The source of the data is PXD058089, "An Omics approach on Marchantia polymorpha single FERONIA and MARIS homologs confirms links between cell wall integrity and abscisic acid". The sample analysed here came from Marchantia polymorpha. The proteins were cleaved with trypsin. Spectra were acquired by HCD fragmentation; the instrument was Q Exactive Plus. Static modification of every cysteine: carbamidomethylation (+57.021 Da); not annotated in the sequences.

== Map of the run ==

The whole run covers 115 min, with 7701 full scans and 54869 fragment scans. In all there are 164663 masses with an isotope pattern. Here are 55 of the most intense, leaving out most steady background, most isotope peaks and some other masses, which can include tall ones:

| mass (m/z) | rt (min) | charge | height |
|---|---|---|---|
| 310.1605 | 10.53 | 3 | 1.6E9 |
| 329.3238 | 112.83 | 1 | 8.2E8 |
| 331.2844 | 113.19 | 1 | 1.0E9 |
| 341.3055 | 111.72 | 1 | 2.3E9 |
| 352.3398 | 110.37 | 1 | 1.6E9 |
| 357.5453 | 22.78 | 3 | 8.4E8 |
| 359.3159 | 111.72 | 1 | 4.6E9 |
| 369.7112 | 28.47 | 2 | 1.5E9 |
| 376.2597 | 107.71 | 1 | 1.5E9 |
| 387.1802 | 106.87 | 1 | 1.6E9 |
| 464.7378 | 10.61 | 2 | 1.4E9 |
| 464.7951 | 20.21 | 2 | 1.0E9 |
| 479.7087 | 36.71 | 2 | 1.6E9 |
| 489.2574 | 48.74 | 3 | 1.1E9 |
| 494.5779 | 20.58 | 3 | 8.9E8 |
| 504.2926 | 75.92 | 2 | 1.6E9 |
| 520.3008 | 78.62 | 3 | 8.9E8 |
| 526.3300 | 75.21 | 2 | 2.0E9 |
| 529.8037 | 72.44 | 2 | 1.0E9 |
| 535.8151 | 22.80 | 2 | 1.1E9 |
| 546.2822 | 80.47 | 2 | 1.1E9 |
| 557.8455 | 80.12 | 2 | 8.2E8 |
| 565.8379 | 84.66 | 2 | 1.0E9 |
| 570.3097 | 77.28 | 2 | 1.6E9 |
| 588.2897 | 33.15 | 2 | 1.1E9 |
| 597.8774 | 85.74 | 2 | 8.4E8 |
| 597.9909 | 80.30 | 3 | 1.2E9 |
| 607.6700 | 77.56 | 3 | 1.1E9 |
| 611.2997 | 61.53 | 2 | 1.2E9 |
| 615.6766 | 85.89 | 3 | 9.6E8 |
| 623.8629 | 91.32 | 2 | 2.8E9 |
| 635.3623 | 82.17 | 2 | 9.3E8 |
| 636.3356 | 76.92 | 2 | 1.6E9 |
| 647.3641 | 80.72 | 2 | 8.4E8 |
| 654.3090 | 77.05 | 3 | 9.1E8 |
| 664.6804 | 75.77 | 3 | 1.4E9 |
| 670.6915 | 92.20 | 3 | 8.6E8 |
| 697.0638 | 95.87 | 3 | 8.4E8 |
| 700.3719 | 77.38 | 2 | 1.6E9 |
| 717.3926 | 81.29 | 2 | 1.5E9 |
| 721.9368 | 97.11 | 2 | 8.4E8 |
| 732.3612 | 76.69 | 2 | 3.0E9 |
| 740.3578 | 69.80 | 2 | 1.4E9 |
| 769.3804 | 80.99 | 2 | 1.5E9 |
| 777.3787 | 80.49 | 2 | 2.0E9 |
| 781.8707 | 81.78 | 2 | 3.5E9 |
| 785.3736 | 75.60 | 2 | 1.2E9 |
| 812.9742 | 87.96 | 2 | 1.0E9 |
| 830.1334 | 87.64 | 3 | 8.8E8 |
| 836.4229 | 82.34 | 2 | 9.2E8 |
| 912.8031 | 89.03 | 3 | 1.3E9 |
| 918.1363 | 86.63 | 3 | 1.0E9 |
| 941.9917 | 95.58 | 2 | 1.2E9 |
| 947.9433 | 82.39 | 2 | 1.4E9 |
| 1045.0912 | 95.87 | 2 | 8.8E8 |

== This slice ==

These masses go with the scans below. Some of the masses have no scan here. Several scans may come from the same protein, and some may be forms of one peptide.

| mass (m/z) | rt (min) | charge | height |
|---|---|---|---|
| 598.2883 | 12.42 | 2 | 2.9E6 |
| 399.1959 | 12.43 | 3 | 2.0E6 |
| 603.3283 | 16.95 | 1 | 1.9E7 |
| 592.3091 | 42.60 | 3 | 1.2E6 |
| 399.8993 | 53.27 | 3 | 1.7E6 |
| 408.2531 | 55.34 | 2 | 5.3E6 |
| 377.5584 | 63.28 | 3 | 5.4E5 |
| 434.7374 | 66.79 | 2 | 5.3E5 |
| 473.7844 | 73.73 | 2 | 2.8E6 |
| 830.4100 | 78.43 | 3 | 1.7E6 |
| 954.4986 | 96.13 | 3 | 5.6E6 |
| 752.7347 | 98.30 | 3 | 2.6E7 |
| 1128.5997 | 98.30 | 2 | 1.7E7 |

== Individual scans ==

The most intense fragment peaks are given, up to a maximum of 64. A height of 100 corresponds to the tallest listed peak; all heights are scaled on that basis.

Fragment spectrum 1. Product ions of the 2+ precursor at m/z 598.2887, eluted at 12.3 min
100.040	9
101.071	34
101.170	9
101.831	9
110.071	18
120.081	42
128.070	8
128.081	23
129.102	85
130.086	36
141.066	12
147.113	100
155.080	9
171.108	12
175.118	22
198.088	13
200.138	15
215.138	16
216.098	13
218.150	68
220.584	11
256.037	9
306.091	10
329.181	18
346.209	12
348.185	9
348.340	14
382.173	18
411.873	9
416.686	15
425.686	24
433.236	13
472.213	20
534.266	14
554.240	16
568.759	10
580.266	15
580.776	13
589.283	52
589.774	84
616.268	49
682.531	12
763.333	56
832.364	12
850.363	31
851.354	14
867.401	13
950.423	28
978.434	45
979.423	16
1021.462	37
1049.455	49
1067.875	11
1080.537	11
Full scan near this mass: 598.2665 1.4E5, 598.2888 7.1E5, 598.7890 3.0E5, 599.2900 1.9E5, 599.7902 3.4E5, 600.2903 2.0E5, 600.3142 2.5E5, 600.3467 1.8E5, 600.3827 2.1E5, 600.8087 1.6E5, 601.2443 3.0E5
Identified fragments:
* 147.11 = y1 +K
* 218.15 = y2 +A
* 346.21 = y3 +Q
* 433.24 = y4 +S
* 472.21 = b4
* 616.27 = b6 +SG
* 763.33 = b7 +F
* 382.17 = b7++
* 850.36 = b8 +S
* 425.69 = b8++
* 978.43 = b9 +Q
* 1049.46 = b10 +A
* 129.10 = y1-H2O
* 130.09 = y1-NH3
* 200.14 = y2-H2O
* 329.18 = y3-NH3
* 1021.46 = y10-H2O
* 832.36 = b8-H2O
* 416.69 = b8-H2O++
* 589.28 = p-H2O++
* 589.77 = p-NH3++
* 198.09 = int(SQ-H2O)
* 216.10 = int(SQ)
* 101.07 = immonium Q
* 120.08 = immonium F
Candidates:
1. RGEESGFSQAK, probability 99%

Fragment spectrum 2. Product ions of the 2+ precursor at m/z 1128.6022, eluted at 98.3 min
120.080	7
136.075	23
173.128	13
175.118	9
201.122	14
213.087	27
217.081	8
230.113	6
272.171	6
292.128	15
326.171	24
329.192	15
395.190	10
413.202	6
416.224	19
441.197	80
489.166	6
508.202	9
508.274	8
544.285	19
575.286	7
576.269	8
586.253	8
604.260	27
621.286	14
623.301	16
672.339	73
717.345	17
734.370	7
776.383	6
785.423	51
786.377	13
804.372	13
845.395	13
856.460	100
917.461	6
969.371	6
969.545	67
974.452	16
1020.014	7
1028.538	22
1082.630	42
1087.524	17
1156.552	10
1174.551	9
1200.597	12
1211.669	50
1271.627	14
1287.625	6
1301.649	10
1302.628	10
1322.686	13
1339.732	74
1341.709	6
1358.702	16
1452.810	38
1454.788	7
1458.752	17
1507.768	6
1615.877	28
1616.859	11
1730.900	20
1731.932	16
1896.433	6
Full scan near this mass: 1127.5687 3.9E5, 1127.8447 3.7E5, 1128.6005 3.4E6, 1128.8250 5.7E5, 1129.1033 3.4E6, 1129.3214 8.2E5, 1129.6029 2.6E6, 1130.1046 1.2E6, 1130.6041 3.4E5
Identified fragments:
* 175.12 = y1 +R
* 272.17 = y2 +P
* 329.19 = y3 +G
* 416.22 = y4 +S
* 544.29 = y5 +Q
* 672.34 = y6 +Q
* 785.42 = y7 +I
* 856.46 = y8 +A
* 969.55 = y9 +L
* 1082.63 = y10 +L
* 1211.67 = y11 +E
* 1339.73 = y12 +Q
* 1452.81 = y13 +L
* 1615.88 = y14 +Y
* 1730.90 = y15 +D
* 1028.54 = y18++ +PDL
* 201.12 = b2 +SL
* 413.20 = b4 +PD
* 804.37 = b7 +LDY
* 917.46 = b8 +L
* 1174.55 = b10 +QE
* 1020.01 = y18-NH3++
* 395.19 = b4-H2O
* 508.27 = b5-H2O
* 623.30 = b6-H2O
* 1156.55 = b10-H2O
* 173.13 = a2
* 776.38 = a7
* 213.09 = int(PD)
* 326.17 = int(LPD)
* 441.20 = int(PDLD)
* 604.26 = int(PDLDY)
* 717.35 = int(PDLDYL)
* 136.08 = immonium Y
Candidates:
1. SLPDLDYLQELLAIQQSGPR, probability 99%

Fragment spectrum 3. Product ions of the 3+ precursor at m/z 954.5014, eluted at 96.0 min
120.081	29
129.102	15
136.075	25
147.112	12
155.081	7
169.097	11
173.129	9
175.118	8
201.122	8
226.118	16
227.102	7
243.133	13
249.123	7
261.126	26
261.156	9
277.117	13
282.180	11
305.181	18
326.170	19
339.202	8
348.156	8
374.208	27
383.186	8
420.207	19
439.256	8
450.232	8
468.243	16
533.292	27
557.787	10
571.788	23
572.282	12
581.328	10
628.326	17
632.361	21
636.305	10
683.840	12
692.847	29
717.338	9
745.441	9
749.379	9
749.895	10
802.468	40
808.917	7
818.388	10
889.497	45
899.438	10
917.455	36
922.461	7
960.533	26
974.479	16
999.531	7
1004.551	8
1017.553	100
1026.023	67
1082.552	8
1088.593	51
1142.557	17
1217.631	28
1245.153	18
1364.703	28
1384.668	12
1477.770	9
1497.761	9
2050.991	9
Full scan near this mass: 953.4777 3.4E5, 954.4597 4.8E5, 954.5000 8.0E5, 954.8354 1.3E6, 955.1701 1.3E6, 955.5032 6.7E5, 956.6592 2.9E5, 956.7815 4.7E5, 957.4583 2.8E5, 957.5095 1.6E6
Identified fragments:
* 147.11 = y1 +K
* 305.18 = y3 +GT
* 420.21 = y4 +D
* 533.29 = y5 +L
* 632.36 = y6 +V
* 745.44 = y7 +L
* 802.47 = y8 +G
* 889.50 = y9 +S
* 960.53 = y10 +A
* 1017.55 = y11 +G
* 1088.59 = y12 +A
* 1217.63 = y13 +E
* 1364.70 = y14 +F
* 1477.77 = y15 +L
* 201.12 = b2 +LS
* 717.34 = b7
* 818.39 = b8 +T
* 917.46 = b9 +V
* 974.48 = b10 +G
* 1142.56 = b12 +PA
* 571.79 = b12++
* 628.33 = b13++ +L
* 692.85 = b14++ +E
* 1497.76 = b15 +L
* 749.38 = b15++
* 129.10 = y1-H2O
* 999.53 = y11-H2O
* 899.44 = b9-H2O
* 450.23 = b9-H2O++
* 683.84 = b14-H2O++
* 173.13 = a2
* 155.08 = int(GP)
* 169.10 = int(PA)
* 226.12 = int(GPA)
* 243.13 = int(LE)
* 249.12 = int(FE-CO)
* 277.12 = int(FE)
* 282.18 = int(PAL)
* 339.20 = int(GPAL)
* 348.16 = int(FEA)
* 120.08 = immonium F
Candidates:
1. LSGSKDETVGPALELFEAGASGLVLDGTK, probability 99%

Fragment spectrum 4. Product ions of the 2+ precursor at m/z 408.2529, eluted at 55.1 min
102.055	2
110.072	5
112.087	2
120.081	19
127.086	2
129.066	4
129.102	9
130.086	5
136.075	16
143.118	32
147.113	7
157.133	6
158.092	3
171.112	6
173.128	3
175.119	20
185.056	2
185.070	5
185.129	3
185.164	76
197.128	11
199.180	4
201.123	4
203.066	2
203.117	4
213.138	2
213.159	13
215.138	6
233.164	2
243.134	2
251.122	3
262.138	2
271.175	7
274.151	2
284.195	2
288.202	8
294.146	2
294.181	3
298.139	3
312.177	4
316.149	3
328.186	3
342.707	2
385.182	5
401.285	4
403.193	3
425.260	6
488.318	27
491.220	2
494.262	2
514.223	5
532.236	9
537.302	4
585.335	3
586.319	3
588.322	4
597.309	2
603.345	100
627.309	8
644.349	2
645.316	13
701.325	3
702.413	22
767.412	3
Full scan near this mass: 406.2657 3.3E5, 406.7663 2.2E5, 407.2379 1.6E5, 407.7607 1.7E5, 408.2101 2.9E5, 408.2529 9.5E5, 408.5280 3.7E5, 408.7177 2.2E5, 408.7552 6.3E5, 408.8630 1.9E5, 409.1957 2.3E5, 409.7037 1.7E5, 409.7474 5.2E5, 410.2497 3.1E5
Identified fragments:
* 175.12 = y1 +R
* 288.20 = y2 +L
* 401.29 = y3 +I
* 488.32 = y4 +S
* 603.35 = y5 +D
* 702.41 = y6 +V
* 213.16 = b2 +LV
* 328.19 = b3 +D
* 158.09 = y1-NH3
* 271.18 = y2-NH3
* 585.34 = y5-H2O
* 586.32 = y5-NH3
* 342.71 = y6-H2O++
* 185.16 = a2
* 173.13 = int(SI-CO)
* 185.06 = int(DS-H2O)
* 201.12 = int(SI)
* 203.07 = int(DS)
* 298.14 = int(DSI-H2O)
* 316.15 = int(DSI)
* 112.09 = immonium R-NH3
Candidates:
1. LVDSILR, probability 99%

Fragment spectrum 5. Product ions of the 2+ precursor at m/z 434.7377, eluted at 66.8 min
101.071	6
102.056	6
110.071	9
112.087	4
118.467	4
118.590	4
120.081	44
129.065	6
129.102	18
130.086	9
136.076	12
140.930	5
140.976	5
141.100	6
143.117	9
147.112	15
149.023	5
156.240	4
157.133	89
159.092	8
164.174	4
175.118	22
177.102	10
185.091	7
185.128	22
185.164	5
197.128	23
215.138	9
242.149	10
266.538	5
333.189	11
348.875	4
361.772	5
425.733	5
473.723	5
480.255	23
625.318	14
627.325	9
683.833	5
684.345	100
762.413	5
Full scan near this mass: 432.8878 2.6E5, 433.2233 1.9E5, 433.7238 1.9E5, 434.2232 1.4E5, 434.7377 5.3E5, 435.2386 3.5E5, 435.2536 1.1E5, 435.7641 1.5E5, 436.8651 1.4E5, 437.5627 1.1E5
Identified fragments:
* 175.12 = y1 +R
* 333.19 = y3 +GT
* 480.26 = y4 +F
* 627.33 = y5 +F
* 684.35 = y6 +G
* 185.13 = b2 +AI
* 242.15 = b3 +G
* 157.13 = a2
* 425.73 = p-H2O++
* 112.09 = immonium R-NH3
* 120.08 = immonium F
Candidates:
1. AIGFFGTR, probability 99%

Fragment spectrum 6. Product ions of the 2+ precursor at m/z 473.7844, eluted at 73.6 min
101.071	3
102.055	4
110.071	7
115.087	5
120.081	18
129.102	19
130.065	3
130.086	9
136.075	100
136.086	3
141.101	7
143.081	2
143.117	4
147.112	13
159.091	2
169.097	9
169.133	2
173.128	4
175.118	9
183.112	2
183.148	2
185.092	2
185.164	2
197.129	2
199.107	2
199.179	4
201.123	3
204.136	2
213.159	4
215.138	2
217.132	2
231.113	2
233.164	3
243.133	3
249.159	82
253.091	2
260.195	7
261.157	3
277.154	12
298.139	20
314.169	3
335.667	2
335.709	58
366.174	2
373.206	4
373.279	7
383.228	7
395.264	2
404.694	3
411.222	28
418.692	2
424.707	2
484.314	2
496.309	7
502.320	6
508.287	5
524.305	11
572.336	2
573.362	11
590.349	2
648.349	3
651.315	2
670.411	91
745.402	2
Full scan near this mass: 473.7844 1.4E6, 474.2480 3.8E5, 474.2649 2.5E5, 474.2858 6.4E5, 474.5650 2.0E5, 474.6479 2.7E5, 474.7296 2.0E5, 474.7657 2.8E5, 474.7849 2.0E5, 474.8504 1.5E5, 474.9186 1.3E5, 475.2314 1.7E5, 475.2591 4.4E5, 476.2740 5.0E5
Identified fragments:
* 147.11 = y1 +K
* 260.20 = y2 +L
* 373.28 = y3 +L
* 502.32 = y4 +E
* 573.36 = y5 +A
* 670.41 = y6 +P
* 335.71 = y6++
* 277.15 = b2 +YL
* 129.10 = y1-H2O
* 130.09 = y1-NH3
* 484.31 = y4-H2O
* 249.16 = a2
* 141.10 = int(PA-CO)
* 169.10 = int(PA)
* 215.14 = int(EL-CO)
* 243.13 = int(EL)
* 298.14 = int(PAE)
* 314.17 = int(AEL)
* 411.22 = int(LPAE)
* 524.31 = int(PAELL)
* 102.06 = immonium E
* 136.08 = immonium Y
Candidates:
1. YLPAELLK, probability 99%

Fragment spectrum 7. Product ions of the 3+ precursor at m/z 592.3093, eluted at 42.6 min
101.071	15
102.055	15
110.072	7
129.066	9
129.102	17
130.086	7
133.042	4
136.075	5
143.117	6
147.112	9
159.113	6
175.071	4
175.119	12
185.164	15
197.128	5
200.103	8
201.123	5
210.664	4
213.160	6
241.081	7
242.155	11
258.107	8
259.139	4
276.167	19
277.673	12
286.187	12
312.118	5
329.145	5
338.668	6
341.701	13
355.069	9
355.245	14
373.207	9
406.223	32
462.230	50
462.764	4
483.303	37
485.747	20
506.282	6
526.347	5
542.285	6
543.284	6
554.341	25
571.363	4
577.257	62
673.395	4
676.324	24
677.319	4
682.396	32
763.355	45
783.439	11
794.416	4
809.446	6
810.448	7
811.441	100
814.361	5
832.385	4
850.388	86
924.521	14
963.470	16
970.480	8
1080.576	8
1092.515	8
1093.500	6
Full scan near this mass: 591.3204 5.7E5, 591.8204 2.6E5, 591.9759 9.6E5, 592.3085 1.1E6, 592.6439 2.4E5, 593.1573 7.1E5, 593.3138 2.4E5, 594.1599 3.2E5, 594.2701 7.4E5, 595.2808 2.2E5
Identified fragments:
* 175.12 = y1 +R
* 276.17 = y2 +T
* 462.23 = y4 +GE
* 577.26 = y5 +D
* 676.32 = y6 +V
* 338.67 = y6++
* 763.36 = y7 +S
* 850.39 = y8 +S
* 963.47 = y9 +I
* 1092.52 = y10 +E
* 355.25 = b3 +RVV
* 483.30 = b4 +Q
* 242.16 = b4++
* 554.34 = b5 +A
* 277.67 = b5++
* 682.40 = b6 +Q
* 341.70 = b6++
* 811.44 = b7 +E
* 406.22 = b7++
* 924.52 = b8 +I
* 462.76 = b8++
* 506.28 = b9++ +S
* 259.14 = y2-NH3
* 832.39 = y8-H2O
* 794.42 = b7-NH3
* 1080.58 = b10-H2O
* 526.35 = a5
* 175.07 = int(SS)
* 200.10 = int(QA)
* 201.12 = int(IS)
* 258.11 = int(QE)
* 329.15 = int(AQE)
* 101.07 = immonium Q
* 102.06 = immonium E
Candidates:
1. RVVQAQEISSVDGETR via the M+1 peak, probability 99%

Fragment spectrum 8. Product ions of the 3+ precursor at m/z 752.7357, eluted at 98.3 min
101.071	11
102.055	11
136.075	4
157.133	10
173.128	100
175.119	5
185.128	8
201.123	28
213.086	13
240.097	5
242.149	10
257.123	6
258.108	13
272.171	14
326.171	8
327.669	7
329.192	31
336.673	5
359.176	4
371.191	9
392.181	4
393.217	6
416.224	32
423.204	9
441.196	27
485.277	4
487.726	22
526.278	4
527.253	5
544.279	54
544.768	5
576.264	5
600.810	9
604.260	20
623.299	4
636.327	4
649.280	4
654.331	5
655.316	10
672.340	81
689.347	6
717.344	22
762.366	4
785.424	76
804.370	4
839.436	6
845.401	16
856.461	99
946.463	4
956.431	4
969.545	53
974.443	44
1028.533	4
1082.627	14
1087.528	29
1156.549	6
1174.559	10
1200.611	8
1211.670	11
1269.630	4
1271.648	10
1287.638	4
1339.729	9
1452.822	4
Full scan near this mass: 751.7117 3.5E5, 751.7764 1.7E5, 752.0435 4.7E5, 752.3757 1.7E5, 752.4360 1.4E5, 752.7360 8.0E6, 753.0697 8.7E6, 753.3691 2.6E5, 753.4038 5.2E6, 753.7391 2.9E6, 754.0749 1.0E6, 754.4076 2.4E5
The same neutral mass as scan 2, in a different charge state and at about the same time. Shared peaks include that scan's y7, y8, y9, y10, y11, y12, y13 and y18++.
Identified fragments:
* 175.12 = y1 +R
* 272.17 = y2 +P
* 329.19 = y3 +G
* 416.22 = y4 +S
* 544.28 = y5 +Q
* 672.34 = y6 +Q
* 336.67 = y6++
* 785.42 = y7 +I
* 393.22 = y7++
* 856.46 = y8 +A
* 969.55 = y9 +L
* 485.28 = y9++
* 1082.63 = y10 +L
* 1211.67 = y11 +E
* 1339.73 = y12 +Q
* 1452.82 = y13 +L
* 1028.53 = y18++
* 201.12 = b2 +SL
* 804.37 = b7
* 1174.56 = b10 +LQE
* 1287.64 = b11 +L
* 527.25 = y5-NH3
* 654.33 = y6-H2O
* 655.32 = y6-NH3
* 327.67 = y6-H2O++
* 839.44 = y8-NH3
* 623.30 = b6-H2O
* 1156.55 = b10-H2O
* 1269.63 = b11-H2O
* 173.13 = a2
* 157.13 = int(LA-CO)
* 185.13 = int(LA)
* 213.09 = int(PD)
* 240.10 = int(QE-H2O)
* 242.15 = int(LQ)
* 257.12 = int(QQ)
* 258.11 = int(QE)
* 326.17 = int(LPD)
* 371.19 = int(LQE)
* 392.18 = int(LDY)
* 441.20 = int(PDLD)
* 604.26 = int(PDLDY)
* 717.34 = int(PDLDYL)
* 101.07 = immonium Q
* 102.06 = immonium E
* 136.08 = immonium Y
Candidates:
1. SLPDLDYLQELLAIQQSGPR, probability 99%

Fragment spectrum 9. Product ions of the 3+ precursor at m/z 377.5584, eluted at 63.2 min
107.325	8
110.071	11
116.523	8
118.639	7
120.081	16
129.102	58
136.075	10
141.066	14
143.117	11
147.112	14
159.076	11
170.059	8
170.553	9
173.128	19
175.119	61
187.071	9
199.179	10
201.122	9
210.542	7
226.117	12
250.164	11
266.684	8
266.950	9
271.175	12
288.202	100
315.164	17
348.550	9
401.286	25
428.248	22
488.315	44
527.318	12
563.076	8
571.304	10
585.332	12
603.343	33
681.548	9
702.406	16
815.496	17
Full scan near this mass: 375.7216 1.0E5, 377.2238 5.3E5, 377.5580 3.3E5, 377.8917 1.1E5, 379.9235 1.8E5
Identified fragments:
* 175.12 = y1 +R
* 288.20 = y2 +L
* 401.29 = y3 +I
* 488.32 = y4 +S
* 603.34 = y5 +D
* 702.41 = y6 +V
* 815.50 = y7 +L
* 187.07 = b2 +AD
* 315.16 = b3 +K
* 428.25 = b4 +L
* 527.32 = b5 +V
* 271.18 = y2-NH3
* 585.33 = y5-H2O
* 159.08 = a2
* 173.13 = int(SI-CO)
* 201.12 = int(SI)
Candidates:
1. ADKLVDSILR via the M+1 peak, probability 99%

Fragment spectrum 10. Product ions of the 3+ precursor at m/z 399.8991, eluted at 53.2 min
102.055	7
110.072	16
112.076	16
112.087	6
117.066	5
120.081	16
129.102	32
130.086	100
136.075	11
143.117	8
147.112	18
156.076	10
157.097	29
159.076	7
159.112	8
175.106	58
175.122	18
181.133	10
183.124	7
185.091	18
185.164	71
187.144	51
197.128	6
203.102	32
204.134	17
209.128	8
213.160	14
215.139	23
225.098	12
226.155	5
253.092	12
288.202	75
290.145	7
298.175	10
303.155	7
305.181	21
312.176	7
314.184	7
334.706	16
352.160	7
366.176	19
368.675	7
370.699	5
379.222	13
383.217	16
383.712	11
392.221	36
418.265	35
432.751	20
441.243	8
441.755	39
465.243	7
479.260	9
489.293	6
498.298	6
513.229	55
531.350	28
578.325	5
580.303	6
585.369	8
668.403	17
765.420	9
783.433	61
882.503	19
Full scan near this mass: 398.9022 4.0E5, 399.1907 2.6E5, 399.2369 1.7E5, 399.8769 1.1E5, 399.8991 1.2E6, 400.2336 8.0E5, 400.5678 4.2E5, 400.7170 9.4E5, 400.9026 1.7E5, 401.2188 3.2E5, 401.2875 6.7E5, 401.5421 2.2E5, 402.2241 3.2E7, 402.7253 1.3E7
Identified fragments: no ion series assigned
Candidates: no peptide assigned

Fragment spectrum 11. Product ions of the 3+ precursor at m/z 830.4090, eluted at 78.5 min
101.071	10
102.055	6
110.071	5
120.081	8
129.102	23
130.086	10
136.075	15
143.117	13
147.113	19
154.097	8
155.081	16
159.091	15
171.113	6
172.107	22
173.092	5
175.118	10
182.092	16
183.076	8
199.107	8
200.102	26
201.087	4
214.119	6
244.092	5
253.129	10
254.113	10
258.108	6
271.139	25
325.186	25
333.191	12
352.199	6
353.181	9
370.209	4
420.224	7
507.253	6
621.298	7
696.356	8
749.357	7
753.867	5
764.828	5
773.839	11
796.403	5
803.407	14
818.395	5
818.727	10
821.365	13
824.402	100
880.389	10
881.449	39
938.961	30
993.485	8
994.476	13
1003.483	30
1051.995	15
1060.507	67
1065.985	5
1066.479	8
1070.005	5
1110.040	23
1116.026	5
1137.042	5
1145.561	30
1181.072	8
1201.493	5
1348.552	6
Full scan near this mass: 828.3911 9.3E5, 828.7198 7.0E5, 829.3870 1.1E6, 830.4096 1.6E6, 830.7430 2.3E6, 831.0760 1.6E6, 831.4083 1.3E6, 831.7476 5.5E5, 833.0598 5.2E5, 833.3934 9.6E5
Identified fragments:
* 147.11 = y1 +K
* 333.19 = y2 +W
* 420.22 = y3 +S
* 507.25 = y4 +S
* 621.30 = y5 +N
* 749.36 = y6 +Q
* 880.39 = y7 +M
* 993.49 = y8 +L
* 696.36 = y11++ +REL
* 753.87 = y12++ +D
* 803.41 = y13++ +V
* 881.45 = y15++ +GV
* 938.96 = y16++ +D
* 1003.48 = y17++ +E
* 1060.51 = y18++ +N
* 1110.04 = y19++ +V
* 1145.56 = y20++ +A
* 1181.07 = y21++ +A
* 200.10 = b2 +QA
* 271.14 = b3 +A
* 370.21 = b4 +V
* 129.10 = y1-H2O
* 130.09 = y1-NH3
* 994.48 = y17-H2O++
* 1052.00 = y18-NH3++
* 1137.04 = y20-NH3++
* 182.09 = b2-H2O
* 183.08 = b2-NH3
* 253.13 = b3-H2O
* 254.11 = b3-NH3
* 352.20 = b4-H2O
* 353.18 = b4-NH3
* 796.40 = b15-H2O++
* 1070.01 = b20-H2O++
* 101.07 = a1
* 172.11 = a2
* 824.40 = p-H2O+++
* 143.12 = int(AV-CO)
* 171.11 = int(AV)
* 214.12 = int(VN)
* 244.09 = int(NE)
* 102.06 = immonium E
* 159.09 = immonium W
Candidates:
1. QAAVNEDGVVDRELLMQNSSWK, probability 99%

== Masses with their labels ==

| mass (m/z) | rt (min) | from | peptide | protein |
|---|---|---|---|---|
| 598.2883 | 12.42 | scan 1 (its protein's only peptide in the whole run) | RGEESGFSQAK | FHA domain-containing protein (A0A176VQN9) (rests on one peptide) |
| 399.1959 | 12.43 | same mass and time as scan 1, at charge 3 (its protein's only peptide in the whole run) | RGEESGFSQAK | FHA domain-containing protein (A0A176VQN9) (rests on one peptide) |
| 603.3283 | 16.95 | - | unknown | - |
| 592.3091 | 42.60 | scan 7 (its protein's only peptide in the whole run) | RVVQAQEISSVDGETR via the M+1 peak | FHA domain-containing protein (A0A176VQN9) (rests on one peptide) |
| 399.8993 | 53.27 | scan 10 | unknown | - |
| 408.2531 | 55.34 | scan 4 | LVDSILR | G domain-containing protein (A0A176WAI1) |
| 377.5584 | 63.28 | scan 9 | ADKLVDSILR via the M+1 peak | G domain-containing protein (A0A176WAI1) |
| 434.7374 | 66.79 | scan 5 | AIGFFGTR | Uncharacterized protein (A0AAF6BFR5) |
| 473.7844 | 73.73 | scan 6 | YLPAELLK | G domain-containing protein (A0A176WAI1) |
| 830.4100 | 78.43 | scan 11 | QAAVNEDGVVDRELLMQNSSWK | G domain-containing protein (A0A176WAI1) |
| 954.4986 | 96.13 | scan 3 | LSGSKDETVGPALELFEAGASGLVLDGTK | G domain-containing protein (A0A176WAI1) |
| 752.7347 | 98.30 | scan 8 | SLPDLDYLQELLAIQQSGPR | Uncharacterized protein (A0AAF6BFR5) |
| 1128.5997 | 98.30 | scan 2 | SLPDLDYLQELLAIQQSGPR | Uncharacterized protein (A0AAF6BFR5) |

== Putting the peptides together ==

- Scans 1 and 7: 2 peptides of FHA domain-containing protein (AXG93_1630s1240, A0A176VQN9). These scans cover residues 211-221 and 269-284 of its 324 residues.
- Scans 2, 5 and 8: 2 peptides of Uncharacterized protein (Mp_5g06930, A0AAF6BFR5). These scans cover residues 127-154 of its 288 residues.
- Scans 3, 4, 6, 9 and 11: 5 peptides of G domain-containing protein (AXG93_509s1460, A0A176WAI1). These scans cover residues 369-397, 570-577, 687-708 and 806-815 of its 1069 residues.